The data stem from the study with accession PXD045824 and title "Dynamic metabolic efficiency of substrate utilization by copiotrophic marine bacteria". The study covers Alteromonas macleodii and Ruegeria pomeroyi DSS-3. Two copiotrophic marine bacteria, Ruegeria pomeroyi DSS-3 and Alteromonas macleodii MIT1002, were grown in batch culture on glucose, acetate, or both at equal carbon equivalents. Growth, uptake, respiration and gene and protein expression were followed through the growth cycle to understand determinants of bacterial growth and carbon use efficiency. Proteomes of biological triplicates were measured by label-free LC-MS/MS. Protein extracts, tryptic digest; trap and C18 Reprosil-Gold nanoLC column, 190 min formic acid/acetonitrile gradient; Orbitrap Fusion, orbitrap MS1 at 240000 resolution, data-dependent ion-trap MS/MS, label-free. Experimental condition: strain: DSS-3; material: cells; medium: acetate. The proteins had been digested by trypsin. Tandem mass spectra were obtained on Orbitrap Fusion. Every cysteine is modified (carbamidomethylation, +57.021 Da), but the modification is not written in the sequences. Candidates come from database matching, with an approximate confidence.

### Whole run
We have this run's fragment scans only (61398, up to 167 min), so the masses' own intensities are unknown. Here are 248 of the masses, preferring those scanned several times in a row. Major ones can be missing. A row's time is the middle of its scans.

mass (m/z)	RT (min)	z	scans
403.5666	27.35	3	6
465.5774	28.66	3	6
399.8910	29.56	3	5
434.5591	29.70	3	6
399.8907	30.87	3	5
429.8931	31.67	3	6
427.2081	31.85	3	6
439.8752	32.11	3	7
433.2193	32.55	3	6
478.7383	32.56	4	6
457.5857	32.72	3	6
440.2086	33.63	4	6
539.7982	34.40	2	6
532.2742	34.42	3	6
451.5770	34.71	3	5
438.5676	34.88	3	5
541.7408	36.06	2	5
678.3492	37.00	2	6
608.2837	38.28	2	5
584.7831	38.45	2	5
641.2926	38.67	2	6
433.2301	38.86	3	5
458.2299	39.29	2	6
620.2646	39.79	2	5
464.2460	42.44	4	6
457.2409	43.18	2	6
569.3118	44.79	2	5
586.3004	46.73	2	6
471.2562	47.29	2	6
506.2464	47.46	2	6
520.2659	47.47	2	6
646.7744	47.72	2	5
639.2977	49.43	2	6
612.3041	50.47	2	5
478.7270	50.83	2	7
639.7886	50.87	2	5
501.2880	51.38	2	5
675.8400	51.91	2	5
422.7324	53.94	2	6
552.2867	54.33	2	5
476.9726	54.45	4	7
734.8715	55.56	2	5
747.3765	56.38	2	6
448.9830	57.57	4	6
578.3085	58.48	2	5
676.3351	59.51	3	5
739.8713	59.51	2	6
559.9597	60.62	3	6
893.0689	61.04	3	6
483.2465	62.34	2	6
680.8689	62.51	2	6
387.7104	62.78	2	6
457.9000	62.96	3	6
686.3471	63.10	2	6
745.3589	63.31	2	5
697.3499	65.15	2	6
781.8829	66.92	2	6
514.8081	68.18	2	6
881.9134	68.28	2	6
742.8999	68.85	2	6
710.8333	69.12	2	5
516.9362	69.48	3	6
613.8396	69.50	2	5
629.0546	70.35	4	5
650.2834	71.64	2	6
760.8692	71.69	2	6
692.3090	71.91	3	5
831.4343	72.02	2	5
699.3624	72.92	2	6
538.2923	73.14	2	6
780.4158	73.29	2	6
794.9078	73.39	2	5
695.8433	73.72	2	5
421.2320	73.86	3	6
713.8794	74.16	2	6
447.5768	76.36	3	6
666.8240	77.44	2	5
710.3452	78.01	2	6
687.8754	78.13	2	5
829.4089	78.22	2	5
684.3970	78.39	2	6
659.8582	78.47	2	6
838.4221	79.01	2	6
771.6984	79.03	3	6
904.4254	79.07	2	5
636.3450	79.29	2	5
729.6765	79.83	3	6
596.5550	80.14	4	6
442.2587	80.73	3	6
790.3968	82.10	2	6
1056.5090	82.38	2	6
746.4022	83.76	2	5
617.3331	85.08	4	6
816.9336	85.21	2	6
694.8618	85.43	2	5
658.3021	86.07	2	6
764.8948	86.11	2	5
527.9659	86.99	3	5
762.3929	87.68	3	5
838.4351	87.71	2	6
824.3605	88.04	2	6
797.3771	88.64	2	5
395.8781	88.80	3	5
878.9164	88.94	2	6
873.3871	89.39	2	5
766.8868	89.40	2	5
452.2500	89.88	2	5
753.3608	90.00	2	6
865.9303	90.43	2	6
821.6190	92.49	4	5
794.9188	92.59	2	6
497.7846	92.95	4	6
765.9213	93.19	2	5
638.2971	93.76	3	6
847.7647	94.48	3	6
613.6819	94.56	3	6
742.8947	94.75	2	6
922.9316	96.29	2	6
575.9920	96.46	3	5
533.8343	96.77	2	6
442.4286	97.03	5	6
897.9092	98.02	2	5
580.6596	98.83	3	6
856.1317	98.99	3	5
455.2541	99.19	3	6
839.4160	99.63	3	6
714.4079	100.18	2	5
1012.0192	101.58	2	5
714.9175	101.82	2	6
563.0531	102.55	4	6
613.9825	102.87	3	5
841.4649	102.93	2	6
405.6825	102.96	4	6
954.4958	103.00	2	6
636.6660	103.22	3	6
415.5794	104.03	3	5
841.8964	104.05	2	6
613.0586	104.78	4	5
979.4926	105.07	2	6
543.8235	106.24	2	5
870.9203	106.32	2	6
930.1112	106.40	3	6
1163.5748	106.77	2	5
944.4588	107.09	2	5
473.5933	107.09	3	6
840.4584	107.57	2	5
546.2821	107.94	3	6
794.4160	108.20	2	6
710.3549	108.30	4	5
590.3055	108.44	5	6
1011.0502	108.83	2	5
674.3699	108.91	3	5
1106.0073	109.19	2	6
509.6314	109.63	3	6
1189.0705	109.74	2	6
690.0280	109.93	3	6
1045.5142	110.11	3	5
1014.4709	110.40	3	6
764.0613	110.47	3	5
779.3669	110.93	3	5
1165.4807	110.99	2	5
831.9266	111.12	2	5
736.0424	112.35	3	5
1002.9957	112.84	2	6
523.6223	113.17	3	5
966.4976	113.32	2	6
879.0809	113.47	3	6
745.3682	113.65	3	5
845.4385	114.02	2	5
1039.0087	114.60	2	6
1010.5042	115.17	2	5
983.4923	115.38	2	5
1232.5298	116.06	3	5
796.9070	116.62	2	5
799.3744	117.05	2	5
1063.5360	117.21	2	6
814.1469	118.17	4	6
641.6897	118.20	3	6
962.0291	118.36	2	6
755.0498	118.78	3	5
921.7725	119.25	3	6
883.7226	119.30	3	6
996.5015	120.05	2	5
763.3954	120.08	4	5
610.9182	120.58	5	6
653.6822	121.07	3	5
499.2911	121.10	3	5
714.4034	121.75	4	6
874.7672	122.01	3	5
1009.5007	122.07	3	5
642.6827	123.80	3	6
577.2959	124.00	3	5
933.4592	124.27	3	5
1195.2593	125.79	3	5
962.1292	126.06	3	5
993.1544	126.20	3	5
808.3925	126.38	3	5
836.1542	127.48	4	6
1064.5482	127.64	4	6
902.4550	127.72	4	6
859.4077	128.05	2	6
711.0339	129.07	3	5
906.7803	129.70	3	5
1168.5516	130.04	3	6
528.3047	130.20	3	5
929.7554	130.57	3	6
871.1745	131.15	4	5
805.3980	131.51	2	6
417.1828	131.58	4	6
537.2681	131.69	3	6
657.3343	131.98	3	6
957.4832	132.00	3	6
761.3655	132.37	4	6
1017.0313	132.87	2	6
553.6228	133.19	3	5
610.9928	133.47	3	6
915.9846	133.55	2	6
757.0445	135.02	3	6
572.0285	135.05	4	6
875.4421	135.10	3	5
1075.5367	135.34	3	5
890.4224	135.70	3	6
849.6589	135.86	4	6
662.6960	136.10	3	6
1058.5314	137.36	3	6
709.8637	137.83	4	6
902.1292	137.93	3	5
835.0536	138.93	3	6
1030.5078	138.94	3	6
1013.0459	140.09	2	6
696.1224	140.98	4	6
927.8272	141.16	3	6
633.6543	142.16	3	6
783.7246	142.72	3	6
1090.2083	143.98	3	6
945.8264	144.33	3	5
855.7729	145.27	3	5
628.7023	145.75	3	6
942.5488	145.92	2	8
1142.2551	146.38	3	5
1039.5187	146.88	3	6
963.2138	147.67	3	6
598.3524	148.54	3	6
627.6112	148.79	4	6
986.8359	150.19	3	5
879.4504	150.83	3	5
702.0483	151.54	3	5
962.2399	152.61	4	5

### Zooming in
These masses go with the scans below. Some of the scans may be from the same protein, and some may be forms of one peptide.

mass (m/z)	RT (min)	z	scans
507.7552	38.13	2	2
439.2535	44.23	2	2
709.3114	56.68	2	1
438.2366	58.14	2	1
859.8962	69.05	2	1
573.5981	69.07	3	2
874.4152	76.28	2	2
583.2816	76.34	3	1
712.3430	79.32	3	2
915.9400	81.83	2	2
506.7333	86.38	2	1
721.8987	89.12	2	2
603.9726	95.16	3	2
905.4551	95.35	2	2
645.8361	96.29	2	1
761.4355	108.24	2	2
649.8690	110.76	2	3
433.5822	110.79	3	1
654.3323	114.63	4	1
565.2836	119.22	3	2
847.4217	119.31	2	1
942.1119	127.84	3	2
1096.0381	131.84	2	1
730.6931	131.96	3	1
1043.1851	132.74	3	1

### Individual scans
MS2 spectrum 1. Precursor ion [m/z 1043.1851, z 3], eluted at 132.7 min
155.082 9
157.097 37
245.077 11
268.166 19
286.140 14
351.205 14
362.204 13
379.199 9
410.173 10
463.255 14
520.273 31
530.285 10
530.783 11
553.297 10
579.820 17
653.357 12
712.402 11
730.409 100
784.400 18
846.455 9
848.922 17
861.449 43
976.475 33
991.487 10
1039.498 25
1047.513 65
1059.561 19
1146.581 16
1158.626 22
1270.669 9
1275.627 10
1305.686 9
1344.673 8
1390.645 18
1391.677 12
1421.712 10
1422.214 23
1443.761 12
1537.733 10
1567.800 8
Putative peptide: GVEPGLLEQAHGGVVFFDEVADMPLGTQSK 99%
Marked peaks: 362.204 [y3] | 463.255 [y4] | 520.273 [y5] | 730.409 [y7] | 861.449 [y8] | 976.475 [y9] | 1047.513 [y10] | 1146.581 [y11] | 1275.627 [y12] | 1390.645 [y13] | 1537.733 [y14] | 1421.712 [y27(2+)] | 157.097 [b2] | 286.140 [b3] | 553.297 [b6] | 1443.761 [b15] | 991.487 [b19(2+)] | 712.402 [y7-18] | 155.082 [internal PG] | 245.077 [internal DE] | 268.166 [internal PGL] | 410.173 [internal FFD] | 1422.214 [y27(2+) 13C]

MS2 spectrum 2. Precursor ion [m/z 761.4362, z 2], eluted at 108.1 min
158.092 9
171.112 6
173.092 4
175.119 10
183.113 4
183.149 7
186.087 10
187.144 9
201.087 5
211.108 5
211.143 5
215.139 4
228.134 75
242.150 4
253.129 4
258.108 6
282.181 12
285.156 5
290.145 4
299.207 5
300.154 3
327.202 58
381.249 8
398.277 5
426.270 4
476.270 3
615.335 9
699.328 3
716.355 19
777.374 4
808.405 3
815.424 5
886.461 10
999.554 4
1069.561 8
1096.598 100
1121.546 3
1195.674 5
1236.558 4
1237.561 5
Putative peptide: LNVVPIAVPSLEDR 99%
Marked peaks: 175.119 [y1] | 290.145 [y2] | 716.355 [y6] | 815.424 [y7] | 886.461 [y8] | 999.554 [y9] | 1096.598 [y10] | 1195.674 [y11] | 228.134 [b2] | 327.202 [b3] | 426.270 [b4] | 158.092 [y1-17] | 699.328 [y6-17] | 211.108 [b2-17] | 299.207 [a3] | 398.277 [a4] | 171.112 [internal AV] | 183.149 [internal PI-28] | 211.143 [internal PI] | 282.181 [internal PIA] | 381.249 [internal VPIA]

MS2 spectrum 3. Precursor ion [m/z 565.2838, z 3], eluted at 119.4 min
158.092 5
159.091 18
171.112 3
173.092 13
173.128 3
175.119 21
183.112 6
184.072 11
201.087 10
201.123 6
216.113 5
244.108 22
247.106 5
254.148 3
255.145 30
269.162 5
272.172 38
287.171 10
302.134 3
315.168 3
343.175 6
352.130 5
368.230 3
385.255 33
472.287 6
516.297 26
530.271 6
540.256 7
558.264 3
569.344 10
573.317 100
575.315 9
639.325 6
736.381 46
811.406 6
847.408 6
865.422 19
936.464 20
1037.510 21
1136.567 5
Putative peptide: GSGLGWVTAEYGMLPR 99%
Marked peaks: 175.119 [y1] | 272.172 [y2] | 385.255 [y3] | 516.297 [y4] | 573.317 [y5] | 736.381 [y6] | 865.422 [y7] | 936.464 [y8] | 1037.510 [y9] | 1136.567 [y10] | 315.168 [b4] | 558.264 [b6] | 158.092 [y1-17] | 255.145 [y2-17] | 368.230 [y3-17] | 847.408 [y7-18] | 184.072 [b3-18] | 540.256 [b6-18] | 639.325 [b7-18] | 811.406 [b9-18] | 287.171 [a4] | 530.271 [a6] | 171.112 [internal GL] | 173.092 [internal TA] | 173.128 [internal VT-28] | 183.112 [internal VT-18] | 201.087 [internal AE] | 201.123 [internal VT] | 216.113 [internal GW-28] | 244.108 [internal GW] | 302.134 [internal TAE] | 343.175 [internal GWV] | 352.130 [internal YGM] | 159.091 [imm. W]

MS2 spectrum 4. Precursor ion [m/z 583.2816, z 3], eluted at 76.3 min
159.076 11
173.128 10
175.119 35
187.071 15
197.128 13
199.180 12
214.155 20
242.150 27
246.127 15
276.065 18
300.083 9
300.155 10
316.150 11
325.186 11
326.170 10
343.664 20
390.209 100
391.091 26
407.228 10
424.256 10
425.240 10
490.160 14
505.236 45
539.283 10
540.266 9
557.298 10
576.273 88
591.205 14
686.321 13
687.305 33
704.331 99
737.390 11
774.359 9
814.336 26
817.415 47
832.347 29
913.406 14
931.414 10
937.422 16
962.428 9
Putative peptide: QITVDCDVIQADGGTR 99%
Marked peaks: 175.119 [y1] | 390.209 [y4] | 505.236 [y5] | 576.273 [y6] | 704.331 [y7] | 817.415 [y8] | 242.150 [b2] | 557.298 [b5] | 832.347 [b7] | 931.414 [b8] | 686.321 [y7-18] | 687.305 [y7-17] | 343.664 [y7-18(2+)] | 325.186 [b3-18] | 326.170 [b3-17] | 424.256 [b4-18] | 425.240 [b4-17] | 539.283 [b5-18] | 540.266 [b5-17] | 814.336 [b7-18] | 913.406 [b8-18] | 214.155 [a2] | 159.076 [internal GT] | 187.071 [internal AD] | 276.065 [internal DC] | 316.150 [internal TVD] | 391.091 [internal DCD] | 490.160 [internal VDCD]

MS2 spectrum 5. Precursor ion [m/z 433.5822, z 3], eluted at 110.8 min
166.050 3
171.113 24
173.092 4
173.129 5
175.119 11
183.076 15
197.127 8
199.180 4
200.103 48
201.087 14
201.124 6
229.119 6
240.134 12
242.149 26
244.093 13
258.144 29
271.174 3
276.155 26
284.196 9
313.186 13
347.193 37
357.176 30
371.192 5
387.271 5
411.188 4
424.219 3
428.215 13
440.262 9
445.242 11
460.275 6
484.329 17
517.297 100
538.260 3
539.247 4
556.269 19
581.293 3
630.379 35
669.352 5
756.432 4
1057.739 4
Putative peptide: AQLDQLLGLAEK 99%
Marked peaks: 276.155 [y2] | 347.193 [y3] | 460.275 [y4] | 517.297 [y5] | 630.379 [y6] | 200.103 [b2] | 313.186 [b3] | 428.215 [b4] | 556.269 [b5] | 669.352 [b6] | 258.144 [y2-18] | 183.076 [b2-17] | 411.188 [b4-17] | 538.260 [b5-18] | 539.247 [b5-17] | 171.113 [internal LG] | 173.092 [internal AE-28] | 201.087 [internal AE] | 201.124 [internal LD-28] | 229.119 [internal LD] | 242.149 [internal QL] | 244.093 [internal DQ] | 284.196 [internal LLG] | 357.176 [internal QLD] | 371.192 [internal GLAE]

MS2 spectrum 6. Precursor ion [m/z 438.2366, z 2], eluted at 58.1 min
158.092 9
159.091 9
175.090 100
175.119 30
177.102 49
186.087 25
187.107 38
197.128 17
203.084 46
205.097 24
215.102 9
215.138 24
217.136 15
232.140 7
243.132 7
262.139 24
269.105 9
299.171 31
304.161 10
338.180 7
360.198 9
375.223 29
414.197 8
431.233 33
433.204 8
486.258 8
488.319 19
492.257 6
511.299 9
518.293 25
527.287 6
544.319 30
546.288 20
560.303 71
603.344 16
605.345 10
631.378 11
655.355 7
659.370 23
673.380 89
Putative peptide: AMIGQLDK 98%
Marked peaks: 262.139 [y2] | 375.223 [y3] | 560.303 [y5] | 673.380 [y6] | 203.084 [b2] | 486.258 [y4-17] | 175.090 [a2] | 299.171 [internal IGQ] | 414.197 [internal GQLD]

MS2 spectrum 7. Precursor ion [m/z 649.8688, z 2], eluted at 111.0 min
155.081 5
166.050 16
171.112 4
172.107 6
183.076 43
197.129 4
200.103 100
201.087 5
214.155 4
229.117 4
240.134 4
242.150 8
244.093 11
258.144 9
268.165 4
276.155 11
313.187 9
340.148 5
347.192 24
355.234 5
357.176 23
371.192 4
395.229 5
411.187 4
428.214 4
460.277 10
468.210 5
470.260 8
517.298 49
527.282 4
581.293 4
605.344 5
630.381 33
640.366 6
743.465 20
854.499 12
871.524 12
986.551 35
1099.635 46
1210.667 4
The same neutral mass as scan 5, at another charge and at about the same time. Shared peaks include that scan's b2, b3, b4, y2, y3, y4, y5 and y6.
Putative peptide: AQLDQLLGLAEK 99%
Marked peaks: 276.155 [y2] | 347.192 [y3] | 460.277 [y4] | 517.298 [y5] | 630.381 [y6] | 743.465 [y7] | 871.524 [y8] | 986.551 [y9] | 1099.635 [y10] | 200.103 [b2] | 313.187 [b3] | 428.214 [b4] | 258.144 [y2-18] | 854.499 [y8-17] | 1210.667 [y11-17] | 605.344 [y11-18(2+)] | 183.076 [b2-17] | 411.187 [b4-17] | 172.107 [a2] | 171.112 [internal LG] | 201.087 [internal AE] | 214.155 [internal QL-28] | 229.117 [internal LD] | 242.150 [internal QL] | 244.093 [internal DQ] | 355.234 [internal QLL] | 357.176 [internal QLD] | 371.192 [internal GLAE] | 470.260 [internal LDQL]

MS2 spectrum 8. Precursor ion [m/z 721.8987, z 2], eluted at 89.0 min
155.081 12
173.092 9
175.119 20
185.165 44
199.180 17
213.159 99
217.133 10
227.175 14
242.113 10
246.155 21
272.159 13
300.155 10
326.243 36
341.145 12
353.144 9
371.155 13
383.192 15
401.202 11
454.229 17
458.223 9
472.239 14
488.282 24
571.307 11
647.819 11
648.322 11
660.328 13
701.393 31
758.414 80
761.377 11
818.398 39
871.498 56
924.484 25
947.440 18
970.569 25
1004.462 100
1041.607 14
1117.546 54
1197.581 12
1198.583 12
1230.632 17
Putative peptide: VLILGEGTGDIEAR 99%
Marked peaks: 175.119 [y1] | 246.155 [y2] | 488.282 [y4] | 660.328 [y6] | 761.377 [y7] | 818.398 [y8] | 947.440 [y9] | 1004.462 [y10] | 1117.546 [y11] | 1230.632 [y12] | 213.159 [b2] | 326.243 [b3] | 185.165 [a2] | 199.180 [internal LI-28] | 227.175 [internal LI] | 300.155 [internal LGE]

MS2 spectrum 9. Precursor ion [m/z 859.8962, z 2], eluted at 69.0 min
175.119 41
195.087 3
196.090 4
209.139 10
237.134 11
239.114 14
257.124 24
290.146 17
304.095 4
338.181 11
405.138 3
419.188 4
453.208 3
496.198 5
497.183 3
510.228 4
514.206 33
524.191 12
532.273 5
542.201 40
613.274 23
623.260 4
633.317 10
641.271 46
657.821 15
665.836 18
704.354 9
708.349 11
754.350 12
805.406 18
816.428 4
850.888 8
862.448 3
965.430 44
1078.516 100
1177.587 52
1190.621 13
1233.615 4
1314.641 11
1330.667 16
Putative peptide: MGDTHVLCTATIEDR 99%
Marked peaks: 175.119 [y1] | 290.146 [y2] | 419.188 [y3] | 532.273 [y4] | 633.317 [y5] | 704.354 [y6] | 805.406 [y7] | 965.430 [y8] | 1078.516 [y9] | 1177.587 [y10] | 1314.641 [y11] | 657.821 [y11(2+)] | 708.349 [y12(2+)] | 304.095 [b3] | 405.138 [b4] | 542.201 [b5] | 641.271 [b6] | 754.350 [b7] | 524.191 [b5-18] | 623.260 [b6-18] | 514.206 [a5] | 613.274 [a6] | 850.888 [prec-18(2+)] | 209.139 [internal HV-28] | 237.134 [internal HV] | 239.114 [internal TH] | 338.181 [internal THV] | 453.208 [internal DTHV]

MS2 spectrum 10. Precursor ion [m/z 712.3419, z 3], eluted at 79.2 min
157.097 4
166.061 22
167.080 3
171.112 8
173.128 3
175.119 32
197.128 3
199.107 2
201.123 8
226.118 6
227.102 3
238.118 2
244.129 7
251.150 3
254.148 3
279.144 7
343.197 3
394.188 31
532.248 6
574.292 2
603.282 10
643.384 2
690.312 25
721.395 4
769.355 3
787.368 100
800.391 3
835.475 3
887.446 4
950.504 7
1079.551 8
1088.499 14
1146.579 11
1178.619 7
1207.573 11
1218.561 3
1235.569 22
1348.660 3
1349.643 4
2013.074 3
Putative peptide: VATLYDHSSGGFIPSANQDR 90%
Marked peaks: 175.119 [y1] | 532.248 [y4] | 603.282 [y5] | 690.312 [y6] | 787.368 [y7] | 394.188 [y7(2+)] | 171.112 [b2] | 800.391 [b7] | 1088.499 [b11] | 1235.569 [b12] | 1348.660 [b13] | 769.355 [y7-18] | 254.148 [b3-18] | 1207.573 [a12]

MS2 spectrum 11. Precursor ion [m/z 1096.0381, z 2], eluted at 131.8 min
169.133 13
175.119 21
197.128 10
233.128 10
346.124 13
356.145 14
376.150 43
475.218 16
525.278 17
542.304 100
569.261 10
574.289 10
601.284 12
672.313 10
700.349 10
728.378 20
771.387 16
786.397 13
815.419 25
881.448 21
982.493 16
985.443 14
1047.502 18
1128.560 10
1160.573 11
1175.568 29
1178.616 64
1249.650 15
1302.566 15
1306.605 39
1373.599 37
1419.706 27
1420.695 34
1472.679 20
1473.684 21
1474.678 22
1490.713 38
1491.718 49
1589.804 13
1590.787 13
Putative peptide: ALSEEAVALMQTMSWPGNVR isolated at M+1 99%
Marked peaks: 175.119 [y1] | 542.304 [y5] | 728.378 [y6] | 815.419 [y7] | 1047.502 [y9] | 1175.568 [y10] | 1306.605 [y11] | 1419.706 [y12] | 1490.713 [y13] | 1589.804 [y14] | 601.284 [b6] | 700.349 [b7] | 771.387 [b8] | 525.278 [y5-17] | 1473.684 [y13-17] | 786.397 [y14-18(2+)] | 346.124 [internal SEE] | 1474.678 [y13-17 13C] | 1491.718 [y13 13C]

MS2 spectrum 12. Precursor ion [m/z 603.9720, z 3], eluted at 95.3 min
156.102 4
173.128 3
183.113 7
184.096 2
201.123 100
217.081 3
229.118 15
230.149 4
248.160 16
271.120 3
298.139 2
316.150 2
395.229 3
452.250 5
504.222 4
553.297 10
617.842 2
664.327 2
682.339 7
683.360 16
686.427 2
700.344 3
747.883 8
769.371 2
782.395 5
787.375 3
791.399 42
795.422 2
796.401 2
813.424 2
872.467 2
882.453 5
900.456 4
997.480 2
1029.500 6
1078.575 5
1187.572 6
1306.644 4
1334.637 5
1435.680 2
Putative peptide: DLSEMRPVSIETGFTK 99%
Marked peaks: 248.160 [y2] | 395.229 [y3] | 452.250 [y4] | 553.297 [y5] | 682.339 [y6] | 795.422 [y7] | 882.453 [y8] | 1078.575 [y10] | 617.842 [y11(2+)] | 683.360 [y12(2+)] | 747.883 [y13(2+)] | 791.399 [y14(2+)] | 229.118 [b2] | 316.150 [b3] | 230.149 [y2-18] | 664.327 [y6-18] | 782.395 [y14-18(2+)] | 298.139 [b3-18] | 997.480 [b9-18] | 201.123 [a2] | 217.081 [internal SE] | 504.222 [internal SEMR]

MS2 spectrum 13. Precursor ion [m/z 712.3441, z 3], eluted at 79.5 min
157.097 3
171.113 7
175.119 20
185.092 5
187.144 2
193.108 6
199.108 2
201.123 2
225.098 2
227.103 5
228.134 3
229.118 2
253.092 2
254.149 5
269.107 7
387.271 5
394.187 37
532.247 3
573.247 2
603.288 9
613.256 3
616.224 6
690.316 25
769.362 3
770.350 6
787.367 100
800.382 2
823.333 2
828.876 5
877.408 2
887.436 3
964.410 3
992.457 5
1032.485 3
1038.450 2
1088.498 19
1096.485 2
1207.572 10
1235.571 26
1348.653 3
Same precursor as scan 10 and at about the same time. Recurring here: scan 10's b12, b13, y1, y4, y5, y6, y7 and y7(2+).
Putative peptide: VATLYDHSSGGFIPSANQDR 99%
Marked peaks: 175.119 [y1] | 532.247 [y4] | 603.288 [y5] | 690.316 [y6] | 787.367 [y7] | 394.187 [y7(2+)] | 171.113 [b2] | 887.436 [b8] | 1088.498 [b11] | 1235.571 [b12] | 1348.653 [b13] | 769.362 [y7-18] | 770.350 [y7-17] | 254.149 [b3-18] | 1207.572 [a12] | 157.097 [internal PS-28] | 185.092 [internal PS] | 225.098 [internal HS] | 253.092 [internal DH] | 613.256 [internal PSANQD]

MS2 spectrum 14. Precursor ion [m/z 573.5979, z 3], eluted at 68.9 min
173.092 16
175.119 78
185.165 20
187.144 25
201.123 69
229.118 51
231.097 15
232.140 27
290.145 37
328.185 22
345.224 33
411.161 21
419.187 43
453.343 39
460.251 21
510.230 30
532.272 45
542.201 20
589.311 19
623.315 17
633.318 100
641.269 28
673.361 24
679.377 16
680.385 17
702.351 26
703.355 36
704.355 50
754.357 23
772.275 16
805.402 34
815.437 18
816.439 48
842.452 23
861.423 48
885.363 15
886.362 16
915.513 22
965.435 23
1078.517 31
Same neutral mass as scan 9, at another charge and at about the same time. Shared peaks include that scan's y2, y3, y4, y5, y6, y7, y8 and y9.
Putative peptide: MGDTHVLCTATIEDR 99%
Marked peaks: 175.119 [y1] | 290.145 [y2] | 419.187 [y3] | 532.272 [y4] | 633.318 [y5] | 704.355 [y6] | 805.402 [y7] | 965.435 [y8] | 1078.517 [y9] | 542.201 [b5] | 641.269 [b6] | 754.357 [b7] | 173.092 [internal TA] | 411.161 [internal GDTH]

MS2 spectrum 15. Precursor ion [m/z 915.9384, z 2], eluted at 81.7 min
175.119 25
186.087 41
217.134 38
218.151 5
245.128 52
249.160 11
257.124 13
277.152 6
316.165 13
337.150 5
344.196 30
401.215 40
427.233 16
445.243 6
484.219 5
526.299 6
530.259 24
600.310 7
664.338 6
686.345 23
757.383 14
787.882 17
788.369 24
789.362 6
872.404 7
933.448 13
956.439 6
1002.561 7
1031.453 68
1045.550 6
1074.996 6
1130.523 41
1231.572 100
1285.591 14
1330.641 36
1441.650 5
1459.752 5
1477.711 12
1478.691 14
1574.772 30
Putative peptide: ANAPFVTVNCAGVEPER 90%
Marked peaks: 175.119 [y1] | 401.215 [y3] | 530.259 [y4] | 686.345 [y6] | 757.383 [y7] | 1031.453 [y9] | 1130.523 [y10] | 1231.572 [y11] | 1330.641 [y12] | 1477.711 [y13] | 1574.772 [y14] | 787.882 [y14(2+)] | 186.087 [b2] | 257.124 [b3] | 600.310 [b6] | 337.150 [b4-17] | 484.219 [b5-17] | 217.134 [internal PF-28] | 245.128 [internal PF] | 316.165 [internal APF] | 344.196 [internal PFV] | 445.243 [internal PFVT]

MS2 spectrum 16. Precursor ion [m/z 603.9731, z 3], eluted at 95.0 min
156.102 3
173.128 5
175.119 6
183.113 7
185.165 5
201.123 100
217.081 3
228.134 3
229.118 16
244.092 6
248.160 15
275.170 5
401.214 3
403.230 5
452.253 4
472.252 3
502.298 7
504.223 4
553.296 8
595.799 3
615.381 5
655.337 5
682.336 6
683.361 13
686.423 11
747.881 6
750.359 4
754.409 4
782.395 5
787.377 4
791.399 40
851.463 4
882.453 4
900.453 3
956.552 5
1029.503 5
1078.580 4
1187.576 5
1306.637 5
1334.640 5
Same precursor as scan 12 and at about the same time. Shared peaks include that scan's y4, y5, y6, y8, y10, y12(2+), y13(2+) and y14(2+).
Putative peptide: DLSEMRPVSIETGFTK 99%
Marked peaks: 248.160 [y2] | 452.253 [y4] | 553.296 [y5] | 682.336 [y6] | 882.453 [y8] | 1078.580 [y10] | 683.361 [y12(2+)] | 747.881 [y13(2+)] | 791.399 [y14(2+)] | 229.118 [b2] | 782.395 [y14-18(2+)] | 201.123 [a2] | 217.081 [internal SE] | 504.223 [internal SEMR]
Apparently also in the isolation window: AAVQEGVVVGGGVALVQAGK/3 at m/z 603.68, with 275.170 [y3] | 403.230 [y4] | 502.298 [y5] | 615.381 [y6] | 655.337 [b7] | 754.409 [b8] | 956.552 [y11]

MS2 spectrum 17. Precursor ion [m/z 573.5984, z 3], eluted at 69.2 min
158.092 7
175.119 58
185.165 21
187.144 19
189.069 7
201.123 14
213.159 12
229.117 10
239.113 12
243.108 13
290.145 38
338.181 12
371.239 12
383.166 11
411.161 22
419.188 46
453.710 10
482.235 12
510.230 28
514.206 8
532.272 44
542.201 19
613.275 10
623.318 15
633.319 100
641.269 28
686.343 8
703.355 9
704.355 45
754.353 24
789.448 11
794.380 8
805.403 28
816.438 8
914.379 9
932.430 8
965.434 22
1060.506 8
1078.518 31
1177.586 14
Same precursor as scan 14 and at about the same time. The peaks in common include that scan's y2, y3, y4, y5, y6, y7, y8 and y9.
Putative peptide: MGDTHVLCTATIEDR 99%
Marked peaks: 175.119 [y1] | 290.145 [y2] | 419.188 [y3] | 532.272 [y4] | 633.319 [y5] | 704.355 [y6] | 805.403 [y7] | 965.434 [y8] | 1078.518 [y9] | 1177.586 [y10] | 794.380 [y14(2+)] | 189.069 [b2] | 542.201 [b5] | 641.269 [b6] | 754.353 [b7] | 914.379 [b8] | 158.092 [y1-17] | 686.343 [y6-18] | 1060.506 [y9-18] | 514.206 [a5] | 613.275 [a6] | 185.165 [internal VL-28] | 213.159 [internal VL] | 239.113 [internal TH] | 338.181 [internal THV] | 411.161 [internal GDTH]

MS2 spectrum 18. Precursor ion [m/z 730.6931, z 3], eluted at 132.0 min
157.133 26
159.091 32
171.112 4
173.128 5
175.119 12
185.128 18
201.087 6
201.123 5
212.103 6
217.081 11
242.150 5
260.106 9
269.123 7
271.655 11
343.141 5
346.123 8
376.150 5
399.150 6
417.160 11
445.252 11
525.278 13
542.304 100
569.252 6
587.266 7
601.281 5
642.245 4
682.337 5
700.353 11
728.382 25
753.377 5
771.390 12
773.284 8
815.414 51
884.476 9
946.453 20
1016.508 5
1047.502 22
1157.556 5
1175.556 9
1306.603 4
Putative peptide: ALSEEAVALMQTMSWPGNVR 99%
Marked peaks: 175.119 [y1] | 445.252 [y4] | 542.304 [y5] | 271.655 [y5(2+)] | 728.382 [y6] | 815.414 [y7] | 946.453 [y8] | 1047.502 [y9] | 1175.556 [y10] | 1306.603 [y11] | 185.128 [b2] | 601.281 [b6] | 700.353 [b7] | 771.390 [b8] | 884.476 [b9] | 525.278 [y5-17] | 1157.556 [y10-18] | 682.337 [b7-18] | 753.377 [b8-18] | 157.133 [a2] | 171.112 [internal AV] | 173.128 [internal LS-28] | 201.087 [internal EA] | 201.123 [internal LS] | 217.081 [internal SE] | 242.150 [internal AVA] | 260.106 [internal MQ] | 269.123 [internal PGN] | 346.123 [internal SEE] | 417.160 [internal SEEA] | 159.091 [imm. W]

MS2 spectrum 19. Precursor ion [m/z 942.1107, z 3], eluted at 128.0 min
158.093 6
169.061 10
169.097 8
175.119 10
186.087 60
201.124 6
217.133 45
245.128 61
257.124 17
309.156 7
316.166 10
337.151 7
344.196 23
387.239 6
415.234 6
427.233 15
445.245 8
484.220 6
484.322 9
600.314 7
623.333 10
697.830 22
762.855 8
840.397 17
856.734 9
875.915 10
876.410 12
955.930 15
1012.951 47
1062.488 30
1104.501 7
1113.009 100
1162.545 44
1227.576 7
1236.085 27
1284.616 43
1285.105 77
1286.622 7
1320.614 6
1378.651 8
Compared with scan 15, the neutral mass is about 993.45 Da heavier. Recurring here: scan 15's b2, b3, b6 and y1.
Putative peptide: ANAPFVTVNCAGVEPERMEEMLFGR 99%
Marked peaks: 175.119 [y1] | 623.333 [y5] | 697.830 [y11(2+)] | 840.397 [y14(2+)] | 875.915 [y15(2+)] | 955.930 [y16(2+)] | 1012.951 [y17(2+)] | 1062.488 [y18(2+)] | 1113.009 [y19(2+)] | 1162.545 [y20(2+)] | 1236.085 [y21(2+)] | 856.734 [y22(3+)] | 186.087 [b2] | 257.124 [b3] | 600.314 [b6] | 1104.501 [y19-17(2+)] | 169.061 [b2-17] | 337.151 [b4-17] | 484.220 [b5-17] | 158.093 [a2] | 169.097 [internal AP] | 201.124 [internal VT] | 217.133 [internal PF-28] | 245.128 [internal PF] | 316.166 [internal APF] | 344.196 [internal PFV] | 415.234 [internal APFV] | 445.245 [internal PFVT] | 876.410 [y15(2+) 13C]

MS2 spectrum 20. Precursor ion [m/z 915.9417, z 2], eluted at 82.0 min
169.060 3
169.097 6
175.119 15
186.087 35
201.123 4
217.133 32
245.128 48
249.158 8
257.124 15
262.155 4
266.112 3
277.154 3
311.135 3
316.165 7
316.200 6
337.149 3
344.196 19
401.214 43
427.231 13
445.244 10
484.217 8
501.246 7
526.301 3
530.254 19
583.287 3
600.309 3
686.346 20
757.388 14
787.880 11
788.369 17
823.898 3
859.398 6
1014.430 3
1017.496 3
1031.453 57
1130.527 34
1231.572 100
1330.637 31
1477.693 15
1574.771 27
Same precursor as scan 15 and at about the same time. Recurring here: scan 15's y7, y9, y10, y11, y12, y13, y14 and y14(2+).
Putative peptide: ANAPFVTVNCAGVEPER 99%
Marked peaks: 175.119 [y1] | 401.214 [y3] | 530.254 [y4] | 686.346 [y6] | 757.388 [y7] | 1031.453 [y9] | 1130.527 [y10] | 1231.572 [y11] | 1330.637 [y12] | 1477.693 [y13] | 1574.771 [y14] | 787.880 [y14(2+)] | 186.087 [b2] | 257.124 [b3] | 501.246 [b5] | 600.309 [b6] | 1014.430 [y9-17] | 169.060 [b2-17] | 337.149 [b4-17] | 484.217 [b5-17] | 583.287 [b6-17] | 169.097 [internal AP] | 201.123 [internal VT] | 217.133 [internal PF-28] | 245.128 [internal PF] | 316.165 [internal APF] | 344.196 [internal PFV] | 445.244 [internal PFVT]

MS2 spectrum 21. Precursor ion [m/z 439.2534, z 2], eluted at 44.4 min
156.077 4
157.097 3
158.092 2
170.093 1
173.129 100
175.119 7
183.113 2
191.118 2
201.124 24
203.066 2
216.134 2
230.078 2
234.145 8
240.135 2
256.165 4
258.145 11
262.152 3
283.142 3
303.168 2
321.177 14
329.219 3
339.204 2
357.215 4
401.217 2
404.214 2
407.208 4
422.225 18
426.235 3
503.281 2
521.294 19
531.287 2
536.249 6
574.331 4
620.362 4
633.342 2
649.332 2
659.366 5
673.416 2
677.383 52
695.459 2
Putative peptide: SLGVVTSSK 99%
Marked peaks: 234.145 [y2] | 321.177 [y3] | 422.225 [y4] | 521.294 [y5] | 620.362 [y6] | 677.383 [y7] | 201.124 [b2] | 258.145 [b3] | 357.215 [b4] | 216.134 [y2-18] | 303.168 [y3-18] | 404.214 [y4-18] | 503.281 [y5-18] | 183.113 [b2-18] | 240.135 [b3-18] | 339.204 [b4-18] | 173.129 [a2] | 329.219 [a4] | 157.097 [internal GV] | 256.165 [internal GVV]
Apparently also in the isolation window: GGDLEMTR/2 at m/z 439.71, with 175.119 [y1] | 230.078 [b3] | 407.208 [y3] | 536.249 [y4] | 649.332 [y5]

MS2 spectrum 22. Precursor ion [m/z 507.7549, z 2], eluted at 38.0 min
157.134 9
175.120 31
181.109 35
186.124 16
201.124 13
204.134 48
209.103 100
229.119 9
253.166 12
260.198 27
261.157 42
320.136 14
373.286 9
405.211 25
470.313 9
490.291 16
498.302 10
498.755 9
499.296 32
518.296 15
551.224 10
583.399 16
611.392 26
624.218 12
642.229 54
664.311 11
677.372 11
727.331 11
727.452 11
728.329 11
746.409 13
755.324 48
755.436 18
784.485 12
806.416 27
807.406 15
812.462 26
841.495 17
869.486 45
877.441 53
Putative peptide: HAEGSCLIK 99%
Marked peaks: 260.198 [y2] | 373.286 [y3] | 677.372 [y6] | 806.416 [y7] | 877.441 [y8] | 209.103 [b2] | 642.229 [b6] | 755.324 [b7] | 320.136 [b3-18] | 624.218 [b6-18] | 181.109 [a2] | 498.755 [prec-18(2+)]

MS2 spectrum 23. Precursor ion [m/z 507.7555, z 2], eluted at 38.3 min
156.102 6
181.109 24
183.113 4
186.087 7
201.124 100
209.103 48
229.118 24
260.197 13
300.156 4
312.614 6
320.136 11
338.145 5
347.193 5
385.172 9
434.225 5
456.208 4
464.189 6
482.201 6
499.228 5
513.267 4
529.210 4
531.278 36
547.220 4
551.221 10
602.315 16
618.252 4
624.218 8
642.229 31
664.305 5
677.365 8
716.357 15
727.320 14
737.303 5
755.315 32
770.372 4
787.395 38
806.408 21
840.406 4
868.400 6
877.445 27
The same precursor as scan 22 and at about the same time. The peaks in common include scan 22's b2, b6, b7, y2, y6, y7 and y8.
Putative peptide: HAEGSCLIK 99%
Marked peaks: 260.197 [y2] | 677.365 [y6] | 806.408 [y7] | 877.445 [y8] | 209.103 [b2] | 338.145 [b3] | 482.201 [b5] | 642.229 [b6] | 755.315 [b7] | 868.400 [b8] | 320.136 [b3-18] | 464.189 [b5-18] | 624.218 [b6-18] | 312.614 [b6-18(2+)] | 737.303 [b7-18] | 181.109 [a2] | 727.320 [a7] | 840.406 [a8]
Apparently also in the isolation window: DIANAPSAEK/2 at m/z 508.26, with 229.118 [b2] | 300.156 [b3] | 347.193 [y3] | 434.225 [y4] | 531.278 [y5] | 602.315 [y6] | 716.357 [y7] | 787.395 [y8]

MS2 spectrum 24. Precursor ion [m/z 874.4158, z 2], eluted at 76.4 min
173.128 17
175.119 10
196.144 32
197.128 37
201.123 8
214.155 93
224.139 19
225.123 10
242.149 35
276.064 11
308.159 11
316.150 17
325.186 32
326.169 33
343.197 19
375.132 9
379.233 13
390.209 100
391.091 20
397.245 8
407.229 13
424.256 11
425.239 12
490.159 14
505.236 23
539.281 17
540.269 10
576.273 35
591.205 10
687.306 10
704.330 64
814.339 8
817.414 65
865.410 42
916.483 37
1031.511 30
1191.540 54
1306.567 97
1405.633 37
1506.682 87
Same neutral mass as scan 4, at another charge and at about the same time. The peaks in common include scan 4's b2, y1, y4, y5, y6, y7 and y8.
Putative peptide: QITVDCDVIQADGGTR 99%
Marked peaks: 175.119 [y1] | 390.209 [y4] | 505.236 [y5] | 576.273 [y6] | 704.330 [y7] | 817.414 [y8] | 916.483 [y9] | 1031.511 [y10] | 1191.540 [y11] | 1306.567 [y12] | 1405.633 [y13] | 1506.682 [y14] | 242.149 [b2] | 343.197 [b3] | 687.306 [y7-17] | 224.139 [b2-18] | 225.123 [b2-17] | 325.186 [b3-18] | 326.169 [b3-17] | 424.256 [b4-18] | 425.239 [b4-17] | 539.281 [b5-18] | 540.269 [b5-17] | 814.339 [b7-18] | 214.155 [a2] | 865.410 [prec-18(2+)] | 173.128 [internal TV-28] | 201.123 [internal TV] | 276.064 [internal DC] | 316.150 [internal TVD] | 375.132 [internal VDC] | 391.091 [internal DCD] | 490.159 [internal VDCD]

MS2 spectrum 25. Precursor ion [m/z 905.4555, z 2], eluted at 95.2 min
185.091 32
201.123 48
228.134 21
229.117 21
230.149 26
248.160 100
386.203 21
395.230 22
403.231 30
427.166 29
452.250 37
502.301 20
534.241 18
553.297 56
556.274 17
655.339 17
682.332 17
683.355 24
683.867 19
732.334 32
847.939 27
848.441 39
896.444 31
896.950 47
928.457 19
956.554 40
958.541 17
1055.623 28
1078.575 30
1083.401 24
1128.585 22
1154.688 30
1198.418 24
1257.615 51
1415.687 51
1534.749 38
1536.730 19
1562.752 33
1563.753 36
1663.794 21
Same neutral mass as scan 16, at another charge and at about the same time. The peaks in common include that scan's b2, y2, y4, y5, y6, y10 and y12(2+).
Putative peptide: DLSEMRPVSIETGFTK 99%
Marked peaks: 248.160 [y2] | 395.230 [y3] | 452.250 [y4] | 553.297 [y5] | 682.332 [y6] | 1078.575 [y10] | 683.355 [y12(2+)] | 847.939 [y15(2+)] | 229.117 [b2] | 732.334 [b6] | 928.457 [b8] | 1128.585 [b10] | 1257.615 [b11] | 1415.687 [b13] | 1562.752 [b14] | 1663.794 [b15] | 230.149 [y2-18] | 556.274 [b10-17(2+)] | 201.123 [a2] | 1534.749 [a14] | 896.444 [prec-18(2+)] | 896.950 [prec-17(2+)] | 848.441 [y15(2+) 13C] | 1563.753 [b14 13C]
Apparently also in the isolation window: AAVQEGVVVGGGVALVQAGK/2 at m/z 905.01, with 403.231 [y4] | 502.301 [y5] | 655.339 [b7] | 956.554 [y11] | 1055.623 [y12] | 1154.688 [y13]

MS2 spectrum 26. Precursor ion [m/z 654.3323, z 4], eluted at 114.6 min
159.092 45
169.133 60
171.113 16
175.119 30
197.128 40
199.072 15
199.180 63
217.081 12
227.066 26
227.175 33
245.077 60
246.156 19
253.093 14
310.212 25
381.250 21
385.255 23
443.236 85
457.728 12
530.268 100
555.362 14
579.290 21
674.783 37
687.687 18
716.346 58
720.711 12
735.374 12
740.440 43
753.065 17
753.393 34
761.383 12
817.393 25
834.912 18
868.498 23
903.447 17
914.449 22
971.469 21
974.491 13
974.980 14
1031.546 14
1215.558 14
Putative peptide: EDIPVLAAHFIDQCHQGQGLPLR 99%
Marked peaks: 175.119 [y1] | 385.255 [y3] | 555.362 [y5] | 740.440 [y7] | 868.498 [y8] | 761.383 [y13(2+)] | 834.912 [y14(2+)] | 903.447 [y15(2+)] | 974.491 [y17(2+)] | 687.687 [y18(3+)] | 720.711 [y19(3+)] | 753.065 [y20(3+)] | 245.077 [b2] | 227.066 [b2-18] | 217.081 [a2] | 310.212 [internal IPV] | 381.250 [internal PVLA] | 753.393 [y20(3+) 13C]
Apparently also in the isolation window: LLTASFLDEGPTWSPNGR/3 at m/z 654.33, with 227.175 [b2] | 443.236 [y4] | 530.268 [y5] | 716.346 [y6] | 817.393 [y7] | 914.449 [y8] | 971.469 [y9]

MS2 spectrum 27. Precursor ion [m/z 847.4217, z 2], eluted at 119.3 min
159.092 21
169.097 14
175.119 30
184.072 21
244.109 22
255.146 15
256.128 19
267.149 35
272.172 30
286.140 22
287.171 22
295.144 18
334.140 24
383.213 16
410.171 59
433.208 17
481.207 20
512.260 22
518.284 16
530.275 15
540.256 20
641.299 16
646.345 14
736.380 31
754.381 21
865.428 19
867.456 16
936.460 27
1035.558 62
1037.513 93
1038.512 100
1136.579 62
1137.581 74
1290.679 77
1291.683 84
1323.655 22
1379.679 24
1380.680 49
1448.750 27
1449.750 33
Same neutral mass as scan 3, in a different charge state and at about the same time. Shared peaks include scan 3's y1, y2, y6, y7, y8, y9 and y10.
Putative peptide: GSGLGWVTAEYGMLPR 99%
Marked peaks: 175.119 [y1] | 272.172 [y2] | 736.380 [y6] | 865.428 [y7] | 936.460 [y8] | 1037.513 [y9] | 1136.579 [y10] | 1379.679 [y12] | 255.146 [y2-17] | 184.072 [b3-18] | 540.256 [b6-18] | 159.092 [imm. W] | 1038.512 [y9 13C] | 1137.581 [y10 13C]
Apparently also in the isolation window: FFDAVVGGLSVGTPGTPALLEEAHR/3 at m/z 847.44, with 295.144 [b2] | 383.213 [y3] | 410.171 [b3] | 481.207 [b4] | 512.260 [y4] | 641.299 [y5] | 754.381 [y6] | 1035.558 [y9] | 1290.679 [y12] | 1448.750 [y14]

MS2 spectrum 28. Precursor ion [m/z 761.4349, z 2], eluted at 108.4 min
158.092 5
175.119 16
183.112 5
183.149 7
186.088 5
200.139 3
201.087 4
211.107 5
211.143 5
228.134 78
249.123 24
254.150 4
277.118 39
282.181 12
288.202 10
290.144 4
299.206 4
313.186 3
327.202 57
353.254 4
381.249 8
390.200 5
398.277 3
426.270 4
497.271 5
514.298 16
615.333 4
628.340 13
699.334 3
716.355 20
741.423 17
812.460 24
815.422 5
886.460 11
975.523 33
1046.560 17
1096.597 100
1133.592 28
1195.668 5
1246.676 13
Same precursor as scan 2 and at about the same time. The peaks in common include scan 2's b4, y1, y2, y6, y7, y8, y10 and y11.
Putative peptide: LNVVPIAVPSLEDR 99%
Marked peaks: 175.119 [y1] | 290.144 [y2] | 716.355 [y6] | 815.422 [y7] | 886.460 [y8] | 1096.597 [y10] | 1195.668 [y11] | 228.134 [b2] | 327.202 [b3] | 426.270 [b4] | 158.092 [y1-17] | 699.334 [y6-17] | 211.107 [b2-17] | 200.139 [a2] | 299.206 [a3] | 398.277 [a4] | 183.149 [internal PI-28] | 211.143 [internal PI] | 282.181 [internal PIA] | 313.186 [internal NVV] | 381.249 [internal VPIA]
Apparently also in the isolation window: FELSAYALNPEIR/2 at m/z 761.90, with 277.118 [b2] | 288.202 [y2] | 390.200 [b3] | 514.298 [y4] | 628.340 [y5] | 741.423 [y6] | 812.460 [y7] | 975.523 [y8] | 1046.560 [y9] | 1133.592 [y10] | 1246.676 [y11]

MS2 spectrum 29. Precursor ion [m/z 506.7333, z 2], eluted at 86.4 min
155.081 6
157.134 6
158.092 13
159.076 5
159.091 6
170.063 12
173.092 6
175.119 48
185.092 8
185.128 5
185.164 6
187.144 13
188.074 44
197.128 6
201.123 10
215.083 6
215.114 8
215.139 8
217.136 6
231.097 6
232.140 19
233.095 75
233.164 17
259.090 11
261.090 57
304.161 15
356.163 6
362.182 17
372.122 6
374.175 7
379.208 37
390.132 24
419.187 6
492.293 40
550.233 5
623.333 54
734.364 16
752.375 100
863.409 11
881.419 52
Putative peptide: MEEMLFGR 99%
Marked peaks: 175.119 [y1] | 232.140 [y2] | 379.208 [y3] | 492.293 [y4] | 623.333 [y5] | 752.375 [y6] | 881.419 [y7] | 261.090 [b2] | 390.132 [b3] | 158.092 [y1-17] | 215.114 [y2-17] | 362.182 [y3-17] | 734.364 [y6-18] | 863.409 [y7-18] | 372.122 [b3-18] | 233.095 [a2] | 231.097 [internal EE-28] | 259.090 [internal EE] | 356.163 [internal EML-18] | 374.175 [internal EML]

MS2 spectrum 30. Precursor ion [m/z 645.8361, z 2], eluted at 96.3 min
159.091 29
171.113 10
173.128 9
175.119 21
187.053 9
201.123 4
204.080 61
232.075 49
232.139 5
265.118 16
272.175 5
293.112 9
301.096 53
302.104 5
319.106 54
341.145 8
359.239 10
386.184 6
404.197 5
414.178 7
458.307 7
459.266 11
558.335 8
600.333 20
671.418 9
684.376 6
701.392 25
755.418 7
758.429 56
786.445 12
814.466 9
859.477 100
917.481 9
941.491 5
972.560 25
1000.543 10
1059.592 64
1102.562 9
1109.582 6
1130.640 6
Putative peptide: CASITGGWVALR 99%
Marked peaks: 175.119 [y1] | 359.239 [y3] | 458.307 [y4] | 758.429 [y7] | 859.477 [y8] | 972.560 [y9] | 1059.592 [y10] | 232.075 [b2] | 319.106 [b3] | 684.376 [y6-17] | 301.096 [b3-18] | 414.178 [b4-18] | 204.080 [a2] | 171.113 [internal VA] | 173.128 [internal SI-28] | 201.123 [internal SI] | 159.091 [imm. W]
Apparently also in the isolation window: GMGGAMDLVAGVGR/2 at m/z 645.82, with 232.139 [y2] | 459.266 [y5] | 558.335 [y6] | 671.418 [y7] | 786.445 [y8] | 917.481 [y9] | 1102.562 [y12]

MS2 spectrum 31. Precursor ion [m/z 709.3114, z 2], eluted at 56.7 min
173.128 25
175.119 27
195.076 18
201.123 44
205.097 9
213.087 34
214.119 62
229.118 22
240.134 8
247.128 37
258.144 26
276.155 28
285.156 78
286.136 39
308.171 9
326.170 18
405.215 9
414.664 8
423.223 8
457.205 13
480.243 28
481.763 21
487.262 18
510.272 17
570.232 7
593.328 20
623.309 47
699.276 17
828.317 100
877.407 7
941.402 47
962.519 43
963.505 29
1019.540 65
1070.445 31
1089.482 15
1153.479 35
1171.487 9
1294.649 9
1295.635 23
Putative peptide: VAHM[Oxidation]DEEIETVE 99%
Marked peaks: 247.128 [y2] | 308.171 [b3] | 570.232 [b5] | 699.276 [b6] | 828.317 [b7] | 414.664 [b7(2+)] | 941.402 [b8] | 1070.445 [b9] | 1171.487 [b10] | 229.118 [y2-18] | 877.407 [b8-64] | 1153.479 [b10-18]

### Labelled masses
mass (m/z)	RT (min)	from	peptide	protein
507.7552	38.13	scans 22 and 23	HAEGSCLIK	rph
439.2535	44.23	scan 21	SLGVVTSSK	ntrX
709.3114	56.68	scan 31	VAHM[Oxidation]DEEIETVE	ntrX
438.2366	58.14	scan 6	AMIGQLDK	ntrX
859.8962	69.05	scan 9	MGDTHVLCTATIEDR	rph
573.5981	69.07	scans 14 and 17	MGDTHVLCTATIEDR	rph
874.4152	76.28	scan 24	QITVDCDVIQADGGTR	rph
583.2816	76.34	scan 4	QITVDCDVIQADGGTR	rph
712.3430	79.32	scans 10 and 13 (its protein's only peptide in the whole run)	VATLYDHSSGGFIPSANQDR	Beta-lactamase (Q5LSX3) (rests on one peptide)
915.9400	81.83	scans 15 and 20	ANAPFVTVNCAGVEPER	ntrX
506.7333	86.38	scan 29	MEEMLFGR	ntrX
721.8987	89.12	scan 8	VLILGEGTGDIEAR	ntrX
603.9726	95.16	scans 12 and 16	DLSEMRPVSIETGFTK	rph
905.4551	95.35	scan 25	DLSEMRPVSIETGFTK	rph
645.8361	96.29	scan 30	CASITGGWVALR	rph
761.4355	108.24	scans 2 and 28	LNVVPIAVPSLEDR	ntrX
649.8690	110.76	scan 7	AQLDQLLGLAEK	rph
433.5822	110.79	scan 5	AQLDQLLGLAEK	rph
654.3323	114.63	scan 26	EDIPVLAAHFIDQCHQGQGLPLR	ntrX
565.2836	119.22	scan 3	GSGLGWVTAEYGMLPR	rph
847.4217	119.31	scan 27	GSGLGWVTAEYGMLPR	rph
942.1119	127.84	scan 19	ANAPFVTVNCAGVEPERMEEMLFGR	ntrX
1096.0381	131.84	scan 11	ALSEEAVALMQTMSWPGNVR isolated at M+1	ntrX
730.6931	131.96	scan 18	ALSEEAVALMQTMSWPGNVR	ntrX
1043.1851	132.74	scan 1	GVEPGLLEQAHGGVVFFDEVADMPLGTQSK	ntrX

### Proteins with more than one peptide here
- Scans 1, 2, 6, 8, 11, 15, 18, 19, 20, 21, 26, 28, 29 and 31: 11 peptides of Nif-specific regulatory protein (ntrX, Q5LRP0). These scans cover residues 150-157, 189-213, 219-248, 298-311, 313-355, 364-377, 446-454 and 459-470 of its 470 residues.
- Scans 3, 4, 5, 7, 9, 12, 14, 16, 17, 22, 23, 24, 25, 27 and 30: 7 peptides of Ribonuclease PH (rph, Q5LWF6). These scans cover residues 7-46, 53-68, 111-138 and 212-223 of its 237 residues.